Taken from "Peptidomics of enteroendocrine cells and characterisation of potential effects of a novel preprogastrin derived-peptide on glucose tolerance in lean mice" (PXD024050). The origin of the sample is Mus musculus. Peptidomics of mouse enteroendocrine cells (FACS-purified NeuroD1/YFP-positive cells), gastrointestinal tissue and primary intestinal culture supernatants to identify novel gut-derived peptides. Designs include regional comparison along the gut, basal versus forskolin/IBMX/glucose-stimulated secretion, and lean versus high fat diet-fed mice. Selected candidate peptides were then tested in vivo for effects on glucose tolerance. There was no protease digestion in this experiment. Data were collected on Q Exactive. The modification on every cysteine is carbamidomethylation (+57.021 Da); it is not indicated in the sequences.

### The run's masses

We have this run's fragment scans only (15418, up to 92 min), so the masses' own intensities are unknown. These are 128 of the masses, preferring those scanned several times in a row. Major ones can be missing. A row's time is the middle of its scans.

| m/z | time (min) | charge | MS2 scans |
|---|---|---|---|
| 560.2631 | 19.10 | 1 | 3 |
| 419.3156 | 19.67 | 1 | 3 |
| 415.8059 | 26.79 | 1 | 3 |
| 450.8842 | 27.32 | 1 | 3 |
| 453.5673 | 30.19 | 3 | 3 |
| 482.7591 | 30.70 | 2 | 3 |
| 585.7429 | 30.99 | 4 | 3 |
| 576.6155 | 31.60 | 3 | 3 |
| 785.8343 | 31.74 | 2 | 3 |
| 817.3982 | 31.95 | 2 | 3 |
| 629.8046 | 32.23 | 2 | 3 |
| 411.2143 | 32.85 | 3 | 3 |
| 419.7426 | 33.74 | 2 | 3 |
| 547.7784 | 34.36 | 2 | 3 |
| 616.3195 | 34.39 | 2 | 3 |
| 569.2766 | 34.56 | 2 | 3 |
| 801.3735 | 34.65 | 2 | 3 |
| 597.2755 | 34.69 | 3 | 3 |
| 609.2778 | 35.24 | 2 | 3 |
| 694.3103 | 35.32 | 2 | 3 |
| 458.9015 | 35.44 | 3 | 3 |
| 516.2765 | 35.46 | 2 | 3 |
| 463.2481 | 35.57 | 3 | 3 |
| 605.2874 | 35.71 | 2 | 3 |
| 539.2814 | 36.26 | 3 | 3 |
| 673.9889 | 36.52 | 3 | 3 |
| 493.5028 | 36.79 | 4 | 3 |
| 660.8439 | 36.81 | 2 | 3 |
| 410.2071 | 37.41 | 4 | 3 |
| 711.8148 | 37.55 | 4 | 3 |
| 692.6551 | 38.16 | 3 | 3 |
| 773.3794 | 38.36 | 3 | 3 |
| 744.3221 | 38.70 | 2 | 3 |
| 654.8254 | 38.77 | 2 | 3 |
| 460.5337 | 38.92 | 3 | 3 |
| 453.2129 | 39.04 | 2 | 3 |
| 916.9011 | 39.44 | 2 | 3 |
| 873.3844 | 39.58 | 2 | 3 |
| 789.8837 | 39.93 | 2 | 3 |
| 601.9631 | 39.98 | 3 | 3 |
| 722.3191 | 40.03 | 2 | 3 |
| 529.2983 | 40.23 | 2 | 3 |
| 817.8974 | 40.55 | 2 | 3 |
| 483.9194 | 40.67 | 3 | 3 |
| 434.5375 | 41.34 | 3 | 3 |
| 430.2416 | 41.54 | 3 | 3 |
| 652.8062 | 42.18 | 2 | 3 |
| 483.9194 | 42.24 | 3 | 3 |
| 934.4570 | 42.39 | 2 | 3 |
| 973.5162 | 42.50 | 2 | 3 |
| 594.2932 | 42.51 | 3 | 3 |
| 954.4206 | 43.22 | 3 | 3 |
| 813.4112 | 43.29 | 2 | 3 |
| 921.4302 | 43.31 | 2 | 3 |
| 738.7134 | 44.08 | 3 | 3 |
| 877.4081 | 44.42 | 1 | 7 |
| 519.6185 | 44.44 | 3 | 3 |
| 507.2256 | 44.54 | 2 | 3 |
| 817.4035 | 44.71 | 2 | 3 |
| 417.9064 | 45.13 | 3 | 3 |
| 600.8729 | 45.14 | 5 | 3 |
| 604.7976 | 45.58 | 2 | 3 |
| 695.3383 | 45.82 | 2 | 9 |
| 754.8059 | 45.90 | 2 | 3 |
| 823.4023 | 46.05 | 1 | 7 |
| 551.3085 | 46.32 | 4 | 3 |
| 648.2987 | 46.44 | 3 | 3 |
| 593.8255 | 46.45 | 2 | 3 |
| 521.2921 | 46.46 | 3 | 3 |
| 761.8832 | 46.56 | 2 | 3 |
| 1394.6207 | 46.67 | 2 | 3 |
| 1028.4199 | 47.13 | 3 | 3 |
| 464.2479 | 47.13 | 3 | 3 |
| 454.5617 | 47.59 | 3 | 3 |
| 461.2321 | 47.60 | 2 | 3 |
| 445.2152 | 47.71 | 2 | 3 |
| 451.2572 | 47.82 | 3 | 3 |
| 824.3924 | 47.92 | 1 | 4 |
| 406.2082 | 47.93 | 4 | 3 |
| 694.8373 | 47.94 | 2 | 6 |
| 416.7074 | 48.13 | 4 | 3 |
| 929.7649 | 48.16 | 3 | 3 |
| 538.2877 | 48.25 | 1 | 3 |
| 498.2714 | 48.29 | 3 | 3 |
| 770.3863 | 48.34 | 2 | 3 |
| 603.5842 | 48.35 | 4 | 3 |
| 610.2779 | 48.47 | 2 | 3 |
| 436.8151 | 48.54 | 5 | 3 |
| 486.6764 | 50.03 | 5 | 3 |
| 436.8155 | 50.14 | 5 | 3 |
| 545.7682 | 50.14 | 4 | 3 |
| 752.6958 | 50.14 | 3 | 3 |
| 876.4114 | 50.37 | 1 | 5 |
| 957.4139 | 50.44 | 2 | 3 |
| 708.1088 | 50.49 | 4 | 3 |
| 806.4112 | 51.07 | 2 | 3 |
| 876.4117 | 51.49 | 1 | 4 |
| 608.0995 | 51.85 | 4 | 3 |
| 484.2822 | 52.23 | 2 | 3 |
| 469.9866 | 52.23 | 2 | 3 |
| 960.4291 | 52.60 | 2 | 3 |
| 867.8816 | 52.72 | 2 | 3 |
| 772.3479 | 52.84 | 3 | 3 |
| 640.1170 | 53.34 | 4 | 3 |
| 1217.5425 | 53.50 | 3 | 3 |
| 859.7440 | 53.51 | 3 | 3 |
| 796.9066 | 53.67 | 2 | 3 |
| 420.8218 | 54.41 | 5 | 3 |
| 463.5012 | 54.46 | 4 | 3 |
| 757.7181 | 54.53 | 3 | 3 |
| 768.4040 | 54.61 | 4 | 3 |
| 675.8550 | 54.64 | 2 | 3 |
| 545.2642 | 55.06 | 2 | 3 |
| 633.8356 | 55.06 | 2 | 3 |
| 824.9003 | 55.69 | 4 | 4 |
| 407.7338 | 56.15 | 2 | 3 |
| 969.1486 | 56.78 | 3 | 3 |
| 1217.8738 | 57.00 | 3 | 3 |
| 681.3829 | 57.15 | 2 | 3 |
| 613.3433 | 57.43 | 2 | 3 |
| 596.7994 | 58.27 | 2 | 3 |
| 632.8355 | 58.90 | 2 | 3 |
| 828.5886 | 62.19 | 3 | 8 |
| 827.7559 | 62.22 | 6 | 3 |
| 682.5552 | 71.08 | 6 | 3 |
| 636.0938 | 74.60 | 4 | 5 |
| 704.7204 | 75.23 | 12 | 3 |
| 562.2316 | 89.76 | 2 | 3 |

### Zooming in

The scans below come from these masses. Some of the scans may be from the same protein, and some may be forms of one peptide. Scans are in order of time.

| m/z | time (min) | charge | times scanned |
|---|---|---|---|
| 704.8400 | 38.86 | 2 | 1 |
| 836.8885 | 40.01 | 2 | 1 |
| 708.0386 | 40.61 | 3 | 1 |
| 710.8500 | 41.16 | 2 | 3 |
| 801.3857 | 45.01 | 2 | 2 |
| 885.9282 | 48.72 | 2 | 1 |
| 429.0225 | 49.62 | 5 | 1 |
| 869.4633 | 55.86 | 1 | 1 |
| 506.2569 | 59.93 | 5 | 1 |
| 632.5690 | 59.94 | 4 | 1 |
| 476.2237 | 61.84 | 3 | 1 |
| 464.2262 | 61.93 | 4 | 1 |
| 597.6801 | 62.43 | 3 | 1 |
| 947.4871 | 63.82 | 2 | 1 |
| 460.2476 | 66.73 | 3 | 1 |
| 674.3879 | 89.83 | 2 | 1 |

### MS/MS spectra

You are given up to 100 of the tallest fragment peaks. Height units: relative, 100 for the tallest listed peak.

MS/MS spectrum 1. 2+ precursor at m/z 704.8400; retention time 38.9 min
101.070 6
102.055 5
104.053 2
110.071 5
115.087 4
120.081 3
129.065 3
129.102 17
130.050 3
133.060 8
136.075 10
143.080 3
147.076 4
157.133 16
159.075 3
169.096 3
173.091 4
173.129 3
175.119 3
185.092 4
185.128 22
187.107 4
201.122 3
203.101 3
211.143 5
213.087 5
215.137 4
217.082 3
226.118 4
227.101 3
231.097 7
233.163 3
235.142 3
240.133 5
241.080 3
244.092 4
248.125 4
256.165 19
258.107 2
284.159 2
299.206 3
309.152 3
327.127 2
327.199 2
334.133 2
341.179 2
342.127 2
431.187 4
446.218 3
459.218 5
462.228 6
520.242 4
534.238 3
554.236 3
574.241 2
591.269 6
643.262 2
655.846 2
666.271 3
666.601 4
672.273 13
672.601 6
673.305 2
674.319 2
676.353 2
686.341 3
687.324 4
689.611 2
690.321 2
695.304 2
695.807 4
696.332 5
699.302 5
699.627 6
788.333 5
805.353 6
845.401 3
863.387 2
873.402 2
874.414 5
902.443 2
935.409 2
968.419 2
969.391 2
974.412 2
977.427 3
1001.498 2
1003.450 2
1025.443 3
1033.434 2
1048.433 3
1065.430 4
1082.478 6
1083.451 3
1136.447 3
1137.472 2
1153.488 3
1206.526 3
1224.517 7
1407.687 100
What it could be: {"ALAAGGYDVEKNNS": "99%"}
From: Histone H1.5 (H1-5, P43276)
Fragment matches: 102.055: E immonium; 136.075: Y immonium; 157.133: a2; 185.128: b2; 256.165: b3; 299.206: a4; 327.199: b4; 334.133: y3; 462.228: y4; 574.241: y5-NH3; 591.269: y5; 673.305: y6-NH3; 696.332: parent-NH3(2+); 788.333: y7-NH3; 805.353: y7; 968.419: y8; 1025.443: y9; 1065.430: y10-NH3; 1082.478: y10; 1153.488: y11; 1206.526: y12-H2O; 1224.517: y12

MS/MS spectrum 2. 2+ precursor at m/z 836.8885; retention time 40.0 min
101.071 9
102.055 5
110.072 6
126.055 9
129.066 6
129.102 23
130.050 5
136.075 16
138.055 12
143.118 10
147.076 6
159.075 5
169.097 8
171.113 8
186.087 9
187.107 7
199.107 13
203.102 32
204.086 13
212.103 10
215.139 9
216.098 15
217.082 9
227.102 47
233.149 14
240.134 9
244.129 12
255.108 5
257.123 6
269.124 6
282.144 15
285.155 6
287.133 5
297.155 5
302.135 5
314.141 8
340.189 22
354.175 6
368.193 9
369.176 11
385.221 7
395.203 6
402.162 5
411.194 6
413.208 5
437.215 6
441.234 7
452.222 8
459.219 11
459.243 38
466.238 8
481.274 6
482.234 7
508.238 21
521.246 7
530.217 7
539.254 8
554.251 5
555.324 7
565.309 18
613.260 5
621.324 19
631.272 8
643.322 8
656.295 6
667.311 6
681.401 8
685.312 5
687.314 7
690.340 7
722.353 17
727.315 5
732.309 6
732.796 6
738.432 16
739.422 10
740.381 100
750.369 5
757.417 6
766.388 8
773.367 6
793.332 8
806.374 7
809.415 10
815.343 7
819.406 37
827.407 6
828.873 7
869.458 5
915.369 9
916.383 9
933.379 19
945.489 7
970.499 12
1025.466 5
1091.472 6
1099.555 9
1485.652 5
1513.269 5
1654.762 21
What it could be: {"TDGQQTSQSPPSPELT": "99%"}
From: Heat shock protein 105 kDa (Hsph1, Q61699)
Fragment matches: 101.071: Q immonium; 102.055: y1-H2O; 215.139: y2-H2O; 217.082: b2; 233.149: y2; 282.144: int. SPP; 369.176: int. SPPS; 402.162: b4; 441.234: y4-H2O; 459.243: y4; 508.238: int. PPSPE; 530.217: b5; 613.260: b6-H2O; 621.324: int. PPSPEL; 631.272: b6; 643.322: y6; 740.381: y7; 809.415: y8-H2O; 827.407: y8; 915.369: b9-H2O; 933.379: b9; 1025.466: y10-NH3

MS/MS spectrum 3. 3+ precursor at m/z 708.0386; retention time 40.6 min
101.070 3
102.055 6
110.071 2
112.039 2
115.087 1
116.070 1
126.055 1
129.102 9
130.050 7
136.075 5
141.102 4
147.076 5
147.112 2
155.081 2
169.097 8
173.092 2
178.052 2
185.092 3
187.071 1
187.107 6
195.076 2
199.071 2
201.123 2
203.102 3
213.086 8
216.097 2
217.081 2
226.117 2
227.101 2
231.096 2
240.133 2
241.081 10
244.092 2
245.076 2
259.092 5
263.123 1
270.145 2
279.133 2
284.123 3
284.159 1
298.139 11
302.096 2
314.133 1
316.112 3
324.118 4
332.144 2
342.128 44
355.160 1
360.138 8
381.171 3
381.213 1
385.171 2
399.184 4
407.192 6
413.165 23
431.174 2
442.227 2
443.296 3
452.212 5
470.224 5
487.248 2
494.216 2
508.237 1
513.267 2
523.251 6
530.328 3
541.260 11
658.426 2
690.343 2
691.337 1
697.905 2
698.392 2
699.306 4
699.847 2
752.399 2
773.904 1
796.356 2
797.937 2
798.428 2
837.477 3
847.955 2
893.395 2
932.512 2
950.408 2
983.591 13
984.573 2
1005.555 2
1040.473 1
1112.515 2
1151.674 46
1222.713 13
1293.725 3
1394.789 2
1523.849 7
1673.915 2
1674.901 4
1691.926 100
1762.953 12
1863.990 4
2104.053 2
What it could be: {"(ac)-SETAPAETAAPAPVEKSPAKK": "99%"}
From: Histone H1.5 (H1-5, P43276)
Fragment matches: 102.055: a1; 129.102: y1-H2O; 130.050: b1; 141.102: int. AP-CO; 147.112: y1; 155.081: int. TA-H2O; 169.097: int. AP; 173.092: int. TA; 185.092: int. SP; 231.096: a2; 240.133: int. APA; 241.081: b2-H2O; 259.092: b2; 270.145: int. TAP; 298.139: int. PAE; 332.144: a3; 342.128: b3-H2O; 360.138: b3; 399.184: int. ETAP; 413.165: b4-H2O; 431.174: b4; 442.227: int. EKSP; 443.296: y4; 470.224: int. PAETA; 530.328: y5; 541.260: int. PAETAA; 658.426: y6; 697.905: y14(2+); 797.937: y16(2+); 837.477: y17-H2O(2+); 932.512: y19(2+); 983.591: y9; 1151.674: y11; 1222.713: y12; 1394.789: y14; 1523.849: y15; 1673.915: y17-H2O; 1674.901: y17-NH3; 1691.926: y17; 1762.953: y18; 1863.990: y19

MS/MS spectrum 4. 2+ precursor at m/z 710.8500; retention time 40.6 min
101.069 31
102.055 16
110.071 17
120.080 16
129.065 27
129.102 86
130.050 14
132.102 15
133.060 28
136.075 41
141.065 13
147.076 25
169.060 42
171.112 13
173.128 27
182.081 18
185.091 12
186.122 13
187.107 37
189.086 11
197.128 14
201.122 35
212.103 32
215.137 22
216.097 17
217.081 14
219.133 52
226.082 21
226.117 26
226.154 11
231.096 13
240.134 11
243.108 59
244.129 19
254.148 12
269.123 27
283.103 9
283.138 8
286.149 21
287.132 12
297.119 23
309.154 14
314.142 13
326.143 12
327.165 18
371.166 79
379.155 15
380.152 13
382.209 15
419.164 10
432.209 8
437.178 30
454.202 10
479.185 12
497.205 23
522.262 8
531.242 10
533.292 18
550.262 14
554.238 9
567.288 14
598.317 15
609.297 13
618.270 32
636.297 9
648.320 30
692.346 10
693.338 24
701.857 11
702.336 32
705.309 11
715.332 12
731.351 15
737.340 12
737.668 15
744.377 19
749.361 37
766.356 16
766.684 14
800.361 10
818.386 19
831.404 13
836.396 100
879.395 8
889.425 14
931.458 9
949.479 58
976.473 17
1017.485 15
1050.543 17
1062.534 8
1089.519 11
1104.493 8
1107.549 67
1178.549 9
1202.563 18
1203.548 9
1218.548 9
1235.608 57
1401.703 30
What it could be: {"GQGAGTLSTDKGESL": "99%"}
From: Cysteine and glycine-rich protein 1 (Csrp1, P97315)
Fragment matches: 101.069: Q immonium; 102.055: E immonium; 129.065: int. GA; 132.102: y1; 169.060: b2-NH3; 186.122: int. KG; 189.086: int. ST; 197.128: int. TL-H2O; 201.122: y2-H2O; 215.137: int. TL; 217.081: int. TD; 219.133: y2; 226.082: b3-NH3; 243.108: b3; 244.129: int. DK; 286.149: a4; 287.132: int. GAGT; 297.119: b4-NH3; 314.142: b4; 371.166: b5; 432.209: int. STDK; 454.202: b6-H2O; 533.292: y5; 567.288: b7-H2O; 609.297: y13-H2O(2+); 636.297: b14-H2O(2+); 648.320: y6; 702.336: parent-NH3(2+); 731.351: y7-H2O; 749.361: y7; 818.386: y8-H2O; 836.396: y8; 949.479: y9; 1107.549: y11; 1202.563: b13; 1235.608: y13

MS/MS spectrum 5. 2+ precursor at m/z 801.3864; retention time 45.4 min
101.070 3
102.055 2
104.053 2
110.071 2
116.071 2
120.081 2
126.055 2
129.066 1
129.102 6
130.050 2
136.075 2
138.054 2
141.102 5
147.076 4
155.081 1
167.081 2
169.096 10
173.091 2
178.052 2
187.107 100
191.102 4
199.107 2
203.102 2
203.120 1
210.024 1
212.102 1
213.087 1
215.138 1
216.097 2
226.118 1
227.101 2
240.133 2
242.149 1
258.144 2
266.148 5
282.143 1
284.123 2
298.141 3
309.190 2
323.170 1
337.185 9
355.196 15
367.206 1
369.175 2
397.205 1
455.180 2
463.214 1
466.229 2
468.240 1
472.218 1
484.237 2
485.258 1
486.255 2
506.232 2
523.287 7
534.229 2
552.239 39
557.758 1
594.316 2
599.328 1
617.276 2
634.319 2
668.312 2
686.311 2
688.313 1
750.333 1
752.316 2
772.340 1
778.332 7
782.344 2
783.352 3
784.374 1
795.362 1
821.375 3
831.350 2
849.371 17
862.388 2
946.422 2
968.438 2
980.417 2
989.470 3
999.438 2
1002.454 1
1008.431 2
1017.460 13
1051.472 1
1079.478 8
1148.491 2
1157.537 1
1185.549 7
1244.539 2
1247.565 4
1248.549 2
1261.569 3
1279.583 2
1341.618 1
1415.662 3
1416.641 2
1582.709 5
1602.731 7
What it could be: {"MVPPAGGGDPEAPAPAPA": "90%"}
From: Putative adenosylhomocysteinase 3 (Ahcyl2, Q68FL4)
Fragment matches: 102.055: E immonium; 104.053: M immonium; 169.096: y2-H2O; 187.107: y2; 203.120: a2; 226.118: int. PAG; 240.133: y3-H2O; 258.144: y3; 266.148: int. PPA; 298.141: int. PEA; 323.170: int. PPAG; 337.185: y4-H2O; 355.196: y4; 369.175: int. EAPA; 466.229: int. PEAPA; 523.287: y6; 594.316: y7; 782.344: b9; 1008.431: b11; 1079.478: b12; 1247.565: b14; 1415.662: b16

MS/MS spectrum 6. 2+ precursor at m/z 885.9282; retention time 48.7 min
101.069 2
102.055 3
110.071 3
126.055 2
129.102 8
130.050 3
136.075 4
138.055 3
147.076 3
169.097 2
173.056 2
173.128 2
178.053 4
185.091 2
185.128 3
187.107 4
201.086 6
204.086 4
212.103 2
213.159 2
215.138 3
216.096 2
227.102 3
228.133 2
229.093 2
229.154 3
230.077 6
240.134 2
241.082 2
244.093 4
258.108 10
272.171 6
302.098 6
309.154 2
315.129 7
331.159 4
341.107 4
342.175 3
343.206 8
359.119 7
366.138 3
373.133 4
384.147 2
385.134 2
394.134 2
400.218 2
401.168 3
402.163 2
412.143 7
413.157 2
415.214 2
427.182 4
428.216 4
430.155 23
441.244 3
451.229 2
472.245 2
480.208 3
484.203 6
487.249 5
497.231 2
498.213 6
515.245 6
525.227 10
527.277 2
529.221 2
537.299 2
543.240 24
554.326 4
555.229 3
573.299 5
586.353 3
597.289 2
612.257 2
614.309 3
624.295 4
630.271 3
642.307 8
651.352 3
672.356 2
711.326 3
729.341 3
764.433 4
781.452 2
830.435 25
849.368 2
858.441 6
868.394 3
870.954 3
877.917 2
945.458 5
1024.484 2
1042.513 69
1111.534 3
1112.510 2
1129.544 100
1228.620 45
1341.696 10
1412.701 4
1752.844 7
What it could be: {"DGGEALVSPDGTVTEAPR": "99%"}
From: Putative adenosylhomocysteinase 3 (Ahcyl2, Q68FL4)
Fragment matches: 102.055: E immonium; 169.097: int. AP; 173.056: b2; 185.091: int. SP; 185.128: int. AL; 187.107: int. VS; 201.086: int. EA; 213.159: int. LV; 230.077: b3; 244.093: int. GGE; 258.108: int. GEA; 272.171: y2; 315.129: int. GGEA; 341.107: b4-H2O; 343.206: y3; 359.119: b4; 402.163: a5; 412.143: b5-H2O; 430.155: b5; 472.245: y4; 515.245: a6; 525.227: b6-H2O; 543.240: b6; 573.299: y5; 614.309: a7; 624.295: b7-H2O; 642.307: b7; 711.326: b8-H2O; 729.341: b8; 830.435: y8; 945.458: y9; 1042.513: y10; 1111.534: y11-H2O; 1112.510: y11-NH3; 1129.544: y11; 1228.620: y12; 1341.696: y13

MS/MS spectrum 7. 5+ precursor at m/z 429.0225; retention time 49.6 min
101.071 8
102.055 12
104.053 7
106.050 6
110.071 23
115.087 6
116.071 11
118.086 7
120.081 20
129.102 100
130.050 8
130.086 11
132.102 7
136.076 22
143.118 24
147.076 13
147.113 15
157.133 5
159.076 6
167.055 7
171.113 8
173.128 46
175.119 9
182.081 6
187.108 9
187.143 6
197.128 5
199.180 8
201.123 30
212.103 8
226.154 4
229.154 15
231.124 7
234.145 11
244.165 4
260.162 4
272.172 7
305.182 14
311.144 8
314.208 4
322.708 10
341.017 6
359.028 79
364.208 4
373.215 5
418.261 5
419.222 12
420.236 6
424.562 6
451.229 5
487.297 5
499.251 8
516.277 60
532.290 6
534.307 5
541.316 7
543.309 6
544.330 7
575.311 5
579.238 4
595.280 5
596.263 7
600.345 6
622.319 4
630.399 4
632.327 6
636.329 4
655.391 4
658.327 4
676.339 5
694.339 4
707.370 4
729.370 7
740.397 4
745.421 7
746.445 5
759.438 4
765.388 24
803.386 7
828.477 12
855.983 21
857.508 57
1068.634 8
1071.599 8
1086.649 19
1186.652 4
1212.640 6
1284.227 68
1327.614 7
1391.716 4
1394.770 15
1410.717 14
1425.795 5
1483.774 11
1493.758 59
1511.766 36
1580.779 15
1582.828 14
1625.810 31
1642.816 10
What it could be: {"GIKHEEAPGHRPTTNPNASK": "99%"}
From: Cysteine and glycine-rich protein 1 (Csrp1, P97315)
Fragment matches: 102.055: E immonium; 110.071: H immonium; 129.102: y1-H2O; 130.086: y1-NH3; 143.118: a2; 147.113: y1; 171.113: b2; 234.145: y2; 305.182: y3; 419.222: y4; 451.229: b9-H2O(2+); 499.251: y5-NH3; 516.277: y5; 676.339: b6-H2O; 765.388: b7; 1410.717: b13; 1483.774: a14; 1493.758: b14-H2O; 1511.766: b14; 1625.810: b15

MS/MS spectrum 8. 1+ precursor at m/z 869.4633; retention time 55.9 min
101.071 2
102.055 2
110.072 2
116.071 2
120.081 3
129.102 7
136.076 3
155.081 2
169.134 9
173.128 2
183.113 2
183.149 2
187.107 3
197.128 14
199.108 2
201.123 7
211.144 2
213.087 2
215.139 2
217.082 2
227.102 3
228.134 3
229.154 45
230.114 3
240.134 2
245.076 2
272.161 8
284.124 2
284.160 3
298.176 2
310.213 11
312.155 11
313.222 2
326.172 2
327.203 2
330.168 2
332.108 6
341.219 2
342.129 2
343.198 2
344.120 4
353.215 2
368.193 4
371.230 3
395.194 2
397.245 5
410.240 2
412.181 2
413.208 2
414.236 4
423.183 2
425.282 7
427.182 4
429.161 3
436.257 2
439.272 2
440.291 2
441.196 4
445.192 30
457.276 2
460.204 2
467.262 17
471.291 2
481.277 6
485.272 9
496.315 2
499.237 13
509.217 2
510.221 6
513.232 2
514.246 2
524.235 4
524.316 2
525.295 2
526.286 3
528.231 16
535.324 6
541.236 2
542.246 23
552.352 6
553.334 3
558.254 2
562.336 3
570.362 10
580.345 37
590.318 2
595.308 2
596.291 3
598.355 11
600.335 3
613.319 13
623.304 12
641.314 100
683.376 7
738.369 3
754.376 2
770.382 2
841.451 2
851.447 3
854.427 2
What it could be: {"ISEDPVPI": "99%"}
From: VIP peptides (Vip, P32648)
Fragment matches: 102.055: E immonium; 173.128: a2; 201.123: b2; 211.144: y2-H2O; 229.154: y2; 310.213: y3-H2O; 312.155: int. DPV; 330.168: b3; 332.108: int. SED; 342.129: int. EDP; 427.182: b4-H2O; 429.161: int. SEDP; 441.196: int. EDPV; 445.192: b4; 524.235: b5-H2O; 542.246: b5; 613.319: a6; 623.304: b6-H2O; 641.314: b6; 738.369: b7; 851.447: parent-H2O

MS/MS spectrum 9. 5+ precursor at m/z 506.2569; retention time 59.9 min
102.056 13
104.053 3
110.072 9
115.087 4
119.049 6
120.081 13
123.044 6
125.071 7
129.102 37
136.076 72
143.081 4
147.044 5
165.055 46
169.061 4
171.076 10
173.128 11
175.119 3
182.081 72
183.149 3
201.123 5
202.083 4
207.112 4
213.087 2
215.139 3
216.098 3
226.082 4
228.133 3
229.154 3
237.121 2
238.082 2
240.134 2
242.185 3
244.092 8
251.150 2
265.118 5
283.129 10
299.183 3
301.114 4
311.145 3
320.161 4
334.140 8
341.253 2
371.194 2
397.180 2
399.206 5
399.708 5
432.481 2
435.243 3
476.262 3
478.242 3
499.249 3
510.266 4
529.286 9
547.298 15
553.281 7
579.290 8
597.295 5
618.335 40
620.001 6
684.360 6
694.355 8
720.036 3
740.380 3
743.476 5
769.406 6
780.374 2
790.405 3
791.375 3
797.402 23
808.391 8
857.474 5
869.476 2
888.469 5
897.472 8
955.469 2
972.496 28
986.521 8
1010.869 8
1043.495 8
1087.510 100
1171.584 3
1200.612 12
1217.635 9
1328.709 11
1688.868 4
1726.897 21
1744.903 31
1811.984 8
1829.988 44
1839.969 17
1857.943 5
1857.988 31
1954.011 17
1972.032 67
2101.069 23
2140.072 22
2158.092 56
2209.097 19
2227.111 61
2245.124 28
What it could be: {"TRRKWEDDLKKNSSINEGSTY": "99%"}
From: Protein phosphatase 1 regulatory subunit 12A (Ppp1r12a, Q9DBR7)
Fragment matches: 102.056: E immonium; 136.076: Y immonium; 173.128: int. SI-CO; 182.081: y1; 201.123: int. SI; 202.083: int. NS; 216.098: int. NE-CO; 226.082: int. NE-H2O; 228.133: int. IN; 242.185: int. LK; 244.092: int. NE; 265.118: y2-H2O; 283.129: y2; 301.114: int. NEG; 478.242: b7-NH3(2+); 620.001: b15(3+); 720.036: b18(3+); 857.474: b6; 955.469: b7-NH3; 972.496: b7; 986.521: b16(2+); 1200.612: b9; 1328.709: b10; 1726.897: b14-H2O; 1744.903: b14; 1829.988: a15; 1839.969: b15-H2O; 1857.988: b15; 1954.011: b16-H2O; 1972.032: b16; 2101.069: b17; 2140.072: b18-H2O; 2158.092: b18; 2227.111: b19-H2O; 2245.124: b19

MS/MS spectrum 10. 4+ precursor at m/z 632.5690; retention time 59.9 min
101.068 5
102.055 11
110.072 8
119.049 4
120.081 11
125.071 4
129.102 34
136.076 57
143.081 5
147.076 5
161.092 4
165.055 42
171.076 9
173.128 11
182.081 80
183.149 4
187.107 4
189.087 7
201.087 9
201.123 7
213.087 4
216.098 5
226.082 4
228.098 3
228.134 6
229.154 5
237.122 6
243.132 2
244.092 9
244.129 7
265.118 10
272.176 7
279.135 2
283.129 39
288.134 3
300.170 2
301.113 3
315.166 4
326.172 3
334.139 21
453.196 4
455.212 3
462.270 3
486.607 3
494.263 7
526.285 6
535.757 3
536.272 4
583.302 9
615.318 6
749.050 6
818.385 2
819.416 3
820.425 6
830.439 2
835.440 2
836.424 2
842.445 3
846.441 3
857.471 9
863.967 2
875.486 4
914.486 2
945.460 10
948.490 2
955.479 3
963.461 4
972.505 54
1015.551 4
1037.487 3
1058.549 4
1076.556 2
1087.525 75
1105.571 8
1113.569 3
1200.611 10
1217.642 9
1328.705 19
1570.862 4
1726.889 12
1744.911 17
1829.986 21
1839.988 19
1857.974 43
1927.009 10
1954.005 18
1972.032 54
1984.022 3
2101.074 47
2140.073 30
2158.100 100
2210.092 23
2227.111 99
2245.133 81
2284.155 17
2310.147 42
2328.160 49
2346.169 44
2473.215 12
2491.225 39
Same neutral mass as scan 9, in a different charge state and at about the same time. The peaks in common include scan 9's b14, b15, b16, b17, b18, b19, y1 and y2.
What it could be: {"TRRKWEDDLKKNSSINEGSTY": "99%"}
From: Protein phosphatase 1 regulatory subunit 12A (Ppp1r12a, Q9DBR7)
Fragment matches: 102.055: E immonium; 136.076: Y immonium; 161.092: int. ST-CO; 171.076: int. ST-H2O; 173.128: int. SI-CO; 182.081: y1; 189.087: int. ST; 201.123: int. SI; 216.098: int. NE-CO; 226.082: int. NE-H2O; 228.134: int. IN; 244.092: int. NE; 265.118: y2-H2O; 283.129: y2; 301.113: int. NEG; 315.166: int. SIN; 535.757: b8-NH3(2+); 749.050: b19(3+); 857.471: b6; 955.479: b7-NH3; 972.505: b7; 1087.525: b8; 1200.611: b9; 1328.705: b10; 1726.889: b14-H2O; 1744.911: b14; 1829.986: a15; 1839.988: b15-H2O; 1857.974: b15; 1954.005: b16-H2O; 1972.032: b16; 2101.074: b17; 2140.073: b18-H2O; 2158.100: b18; 2227.111: b19-H2O; 2245.133: b19; 2328.160: b20-H2O; 2346.169: b20

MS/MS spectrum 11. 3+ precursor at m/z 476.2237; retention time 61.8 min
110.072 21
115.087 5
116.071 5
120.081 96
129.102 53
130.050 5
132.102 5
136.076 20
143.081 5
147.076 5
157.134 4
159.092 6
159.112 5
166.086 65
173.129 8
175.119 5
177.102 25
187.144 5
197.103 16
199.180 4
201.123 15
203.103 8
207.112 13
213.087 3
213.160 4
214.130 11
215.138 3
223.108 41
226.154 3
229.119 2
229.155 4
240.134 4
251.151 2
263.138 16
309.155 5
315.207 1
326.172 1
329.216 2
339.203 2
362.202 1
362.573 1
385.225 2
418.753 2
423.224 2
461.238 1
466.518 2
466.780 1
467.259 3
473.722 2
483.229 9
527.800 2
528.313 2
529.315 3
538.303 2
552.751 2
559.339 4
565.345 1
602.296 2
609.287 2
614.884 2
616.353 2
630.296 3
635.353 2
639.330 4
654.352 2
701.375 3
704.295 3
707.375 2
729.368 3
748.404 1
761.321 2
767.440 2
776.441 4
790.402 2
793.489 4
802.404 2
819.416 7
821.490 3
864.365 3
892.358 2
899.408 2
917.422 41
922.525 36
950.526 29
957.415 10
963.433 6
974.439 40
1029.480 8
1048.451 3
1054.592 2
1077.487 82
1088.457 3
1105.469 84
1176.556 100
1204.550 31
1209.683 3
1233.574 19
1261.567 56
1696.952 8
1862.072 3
What it could be: {"GRPGDRYDGMVGF": "99%"}
From: Heterogeneous nuclear ribonucleoprotein K (Hnrnpk, P61979)
Fragment matches: 120.081: F immonium; 136.076: Y immonium; 166.086: y1; 197.103: b2-NH3; 214.130: b2; 223.108: y2; 483.229: b5; 639.330: b6; 704.295: int. PGDRYD; 802.404: b7; 899.408: b8-H2O; 917.422: b8; 957.415: b9-NH3; 974.439: b9; 1077.487: a10; 1088.457: b10-NH3; 1105.469: b10; 1176.556: a11; 1204.550: b11; 1233.574: a12; 1261.567: b12

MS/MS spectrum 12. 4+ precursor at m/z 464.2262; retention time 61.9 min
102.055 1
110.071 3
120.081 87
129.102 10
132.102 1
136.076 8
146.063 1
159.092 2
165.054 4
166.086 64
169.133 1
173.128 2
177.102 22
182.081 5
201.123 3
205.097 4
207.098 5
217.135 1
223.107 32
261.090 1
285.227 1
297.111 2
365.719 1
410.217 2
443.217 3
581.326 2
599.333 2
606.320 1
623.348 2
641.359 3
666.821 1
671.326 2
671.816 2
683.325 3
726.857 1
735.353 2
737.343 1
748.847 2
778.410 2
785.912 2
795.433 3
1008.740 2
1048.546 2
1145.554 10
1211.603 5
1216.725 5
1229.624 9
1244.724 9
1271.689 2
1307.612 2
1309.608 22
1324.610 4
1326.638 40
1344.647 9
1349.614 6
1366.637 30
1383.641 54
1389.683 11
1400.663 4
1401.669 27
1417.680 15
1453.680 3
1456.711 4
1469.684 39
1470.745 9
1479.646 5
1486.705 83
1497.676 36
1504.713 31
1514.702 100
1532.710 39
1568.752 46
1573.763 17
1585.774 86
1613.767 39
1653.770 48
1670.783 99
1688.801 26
Relative to scan 11, the neutral mass is about 427.23 Da heavier. Recurring here: that scan's y1 and y2. Shifted by that mass: scan 11's b2 to 641.359 (b5 here), b7 to 1229.624 (b10 here), b8 to 1344.647 (b11 here), b9 to 1401.669 (b12 here), b10 to 1532.710 (b13 here).
What it could be: {"DRRGRPGDRYDGMVGF": "99%"}
From: Heterogeneous nuclear ribonucleoprotein K (Hnrnpk, P61979)
Fragment matches: 120.081: F immonium; 136.076: Y immonium; 166.086: y1; 205.097: y2-H2O; 223.107: y2; 623.348: b5-H2O; 641.359: b5; 778.410: b7-NH3; 795.433: b7; 1048.546: b9-H2O; 1211.603: b10-H2O; 1229.624: b10; 1326.638: b11-H2O; 1344.647: b11; 1401.669: b12; 1504.713: a13; 1514.702: b13-H2O; 1532.710: b13; 1613.767: b14-H2O; 1670.783: b15-H2O; 1688.801: b15

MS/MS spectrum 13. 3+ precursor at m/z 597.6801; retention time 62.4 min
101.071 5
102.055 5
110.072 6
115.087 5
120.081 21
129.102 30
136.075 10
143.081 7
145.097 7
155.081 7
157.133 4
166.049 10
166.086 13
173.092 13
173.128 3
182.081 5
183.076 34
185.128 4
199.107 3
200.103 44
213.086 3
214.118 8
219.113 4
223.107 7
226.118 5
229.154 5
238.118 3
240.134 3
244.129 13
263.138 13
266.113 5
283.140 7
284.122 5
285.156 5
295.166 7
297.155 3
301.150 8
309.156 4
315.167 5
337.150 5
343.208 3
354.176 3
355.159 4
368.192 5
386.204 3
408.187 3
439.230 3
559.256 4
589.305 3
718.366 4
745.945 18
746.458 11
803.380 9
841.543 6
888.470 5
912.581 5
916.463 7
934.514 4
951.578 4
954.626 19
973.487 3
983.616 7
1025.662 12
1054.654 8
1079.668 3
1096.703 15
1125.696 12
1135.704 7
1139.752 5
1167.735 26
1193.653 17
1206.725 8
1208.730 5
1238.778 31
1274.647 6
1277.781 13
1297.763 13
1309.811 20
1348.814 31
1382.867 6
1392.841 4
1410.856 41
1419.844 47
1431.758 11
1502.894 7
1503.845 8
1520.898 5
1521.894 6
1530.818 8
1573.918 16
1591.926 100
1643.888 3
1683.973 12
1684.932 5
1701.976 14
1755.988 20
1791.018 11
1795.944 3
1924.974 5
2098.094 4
What it could be: {"AQTAAAAAPRIKKFAIY": "99%"}
From: Succinate dehydrogenase [ubiquinone] iron-sulfur subunit, mitochondrial (Sdhb, Q9CQA3)
Fragment matches: 101.071: Q immonium; 120.081: F immonium; 136.075: Y immonium; 182.081: y1; 183.076: b2-NH3; 200.103: b2; 214.118: int. AAA; 226.118: int. TAA-H2O; 240.134: int. AAP; 244.129: int. TAA; 283.140: b3-H2O; 284.122: b3-NH3; 285.156: int. AAAA; 295.166: y2; 301.150: b3; 315.167: int. TAAA; 354.176: b4-H2O; 355.159: b4-NH3; 745.945: y14(2+); 1135.704: y9; 1206.725: y10; 1277.781: y11; 1348.814: y12; 1419.844: y13; 1573.918: y15-H2O; 1591.926: y15; 1701.976: y16-H2O; 1791.018: parent

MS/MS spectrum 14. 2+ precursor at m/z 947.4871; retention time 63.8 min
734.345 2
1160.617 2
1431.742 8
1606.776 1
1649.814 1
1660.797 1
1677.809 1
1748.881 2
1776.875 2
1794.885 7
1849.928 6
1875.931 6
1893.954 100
What it could be: {"TVFDRDNNRVGFANAVV": "90%"}
From: Cathepsin D (Ctsd, P18242)
Fragment matches: 734.345: b6; 1160.617: y11; 1431.742: y13; 1606.776: b14; 1649.814: a15; 1677.809: b15; 1748.881: a16; 1776.875: b16; 1893.954: parent

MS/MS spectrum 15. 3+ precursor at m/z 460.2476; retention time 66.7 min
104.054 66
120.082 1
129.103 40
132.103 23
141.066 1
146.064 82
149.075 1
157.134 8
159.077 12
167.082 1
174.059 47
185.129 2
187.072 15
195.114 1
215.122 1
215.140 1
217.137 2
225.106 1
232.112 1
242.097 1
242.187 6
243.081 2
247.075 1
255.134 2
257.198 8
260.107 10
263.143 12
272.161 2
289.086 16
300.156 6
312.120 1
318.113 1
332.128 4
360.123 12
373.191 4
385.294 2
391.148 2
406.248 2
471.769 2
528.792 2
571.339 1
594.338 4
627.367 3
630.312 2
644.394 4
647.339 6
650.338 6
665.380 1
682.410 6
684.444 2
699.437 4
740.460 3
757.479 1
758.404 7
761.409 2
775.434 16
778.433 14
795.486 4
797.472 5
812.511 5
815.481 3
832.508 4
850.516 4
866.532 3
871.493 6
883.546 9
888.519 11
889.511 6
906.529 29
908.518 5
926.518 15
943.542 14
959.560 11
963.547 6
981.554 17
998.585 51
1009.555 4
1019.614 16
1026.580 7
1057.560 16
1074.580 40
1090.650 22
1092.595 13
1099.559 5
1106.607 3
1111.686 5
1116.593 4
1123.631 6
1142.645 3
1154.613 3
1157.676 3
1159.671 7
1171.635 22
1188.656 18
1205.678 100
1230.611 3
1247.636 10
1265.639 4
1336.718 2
What it could be: {"(ac)-MDAIKKKMQML": "99%"}
From: Tropomyosin beta chain (Tpm2, P58774) (or a close relative)
Fragment matches: 104.054: M immonium; 132.103: y1; 146.064: a1; 157.134: int. AI-CO; 159.077: int. DA-CO; 174.059: b1; 185.129: int. AI; 187.072: int. DA; 232.112: int. MQ-CO; 242.187: int. IK; 257.198: int. KK; 260.107: int. MQ; 263.143: y2; 289.086: b2; 300.156: int. DAI; 332.128: a3; 360.123: b3; 373.191: y3-H2O; 385.294: int. KKK; 391.148: int. MQM; 594.338: y10-H2O(2+); 650.338: y5; 761.409: y6-NH3; 778.433: y6; 906.529: y7; 1019.614: y8; 1090.650: y9; 1099.559: b9-NH3; 1116.593: b9; 1188.656: y10-NH3; 1205.678: y10; 1230.611: b10-NH3; 1247.636: b10

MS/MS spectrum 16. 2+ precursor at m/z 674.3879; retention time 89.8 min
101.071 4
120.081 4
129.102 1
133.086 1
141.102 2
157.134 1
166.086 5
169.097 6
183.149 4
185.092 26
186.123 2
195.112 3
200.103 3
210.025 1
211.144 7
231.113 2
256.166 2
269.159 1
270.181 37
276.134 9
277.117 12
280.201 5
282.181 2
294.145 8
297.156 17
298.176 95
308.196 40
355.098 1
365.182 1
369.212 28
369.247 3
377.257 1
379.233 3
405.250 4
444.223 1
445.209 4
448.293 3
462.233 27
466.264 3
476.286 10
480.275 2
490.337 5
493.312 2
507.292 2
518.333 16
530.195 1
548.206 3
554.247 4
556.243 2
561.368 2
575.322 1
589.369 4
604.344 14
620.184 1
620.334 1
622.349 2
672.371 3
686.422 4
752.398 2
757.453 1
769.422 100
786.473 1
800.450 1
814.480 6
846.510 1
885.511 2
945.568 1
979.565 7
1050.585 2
What it could be: {"(ac)-AALAPLPPLPAQF": "99%"}
From: Vacuolar protein sorting-associated protein VTA1 homolog (Vta1, Q9CR26)
Fragment matches: 101.071: Q immonium; 120.081: F immonium; 141.102: int. AP-CO; 166.086: y1; 169.097: int. AP; 183.149: int. PL-CO; 185.092: b2; 195.112: int. PP; 200.103: int. AQ; 211.144: int. PL; 256.166: int. ALA; 270.181: a3; 276.134: y2-H2O; 277.117: y2-NH3; 282.181: int. LAP; 294.145: y2; 297.156: int. PAQ; 298.176: b3; 308.196: int. PLP; 365.182: y3; 369.212: b4; 379.233: int. APLP; 405.250: int. PLPP; 444.223: y4-H2O; 445.209: y4-NH3; 462.233: y4; 466.264: b5; 476.286: int. PPLPA; 507.292: int. PLPAQ; 518.333: int. PLPPL; 575.322: y5; 604.344: int. PPLPAQ; 672.371: y6; 752.398: y7-NH3; 769.422: y7; 979.565: y9; 1050.585: y10

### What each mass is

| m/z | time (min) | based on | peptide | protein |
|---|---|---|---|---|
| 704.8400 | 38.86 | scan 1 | ALAAGGYDVEKNNS | H1-5 |
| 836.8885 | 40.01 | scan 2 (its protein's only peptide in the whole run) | TDGQQTSQSPPSPELT | Hsph1 (rests on one peptide) |
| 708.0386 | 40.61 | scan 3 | (ac)-SETAPAETAAPAPVEKSPAKK | H1-5 |
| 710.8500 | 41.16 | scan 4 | GQGAGTLSTDKGESL | Csrp1 |
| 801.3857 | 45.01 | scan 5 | MVPPAGGGDPEAPAPAPA | Ahcyl2 |
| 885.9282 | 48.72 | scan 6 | DGGEALVSPDGTVTEAPR | Ahcyl2 |
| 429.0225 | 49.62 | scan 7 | GIKHEEAPGHRPTTNPNASK | Csrp1 |
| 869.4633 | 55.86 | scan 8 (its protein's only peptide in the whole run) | ISEDPVPI | Vip (rests on one peptide) |
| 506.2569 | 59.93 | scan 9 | TRRKWEDDLKKNSSINEGSTY | Ppp1r12a |
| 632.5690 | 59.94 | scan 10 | TRRKWEDDLKKNSSINEGSTY | Ppp1r12a |
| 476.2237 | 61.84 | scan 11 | GRPGDRYDGMVGF | Hnrnpk |
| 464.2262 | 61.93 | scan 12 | DRRGRPGDRYDGMVGF | Hnrnpk |
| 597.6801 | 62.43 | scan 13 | AQTAAAAAPRIKKFAIY | Sdhb |
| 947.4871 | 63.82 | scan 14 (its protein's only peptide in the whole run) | TVFDRDNNRVGFANAVV | Ctsd (rests on one peptide) |
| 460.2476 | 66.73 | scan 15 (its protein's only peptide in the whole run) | (ac)-MDAIKKKMQML | Tpm2 (or a close relative) (rests on one peptide) |
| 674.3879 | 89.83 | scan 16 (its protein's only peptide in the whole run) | (ac)-AALAPLPPLPAQF | Vta1 (rests on one peptide) |

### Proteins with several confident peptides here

- Scans 1 and 3: 2 peptides of Histone H1.5 (H1-5, P43276). These scans cover residues 2-22 and 65-78 of its 223 residues.
- Scans 4 and 7: 2 peptides of Cysteine and glycine-rich protein 1 (Csrp1, P97315). These scans cover residues 74-108 of its 193 residues.
- Scans 5 and 6: 2 peptides of Putative adenosylhomocysteinase 3 (Ahcyl2, Q68FL4). These scans cover residues 41-58 and 102-119 of its 613 residues.
- Scans 11 and 12: 2 peptides of Heterogeneous nuclear ribonucleoprotein K (Hnrnpk, P61979). These scans cover residues 324-339 of its 463 residues.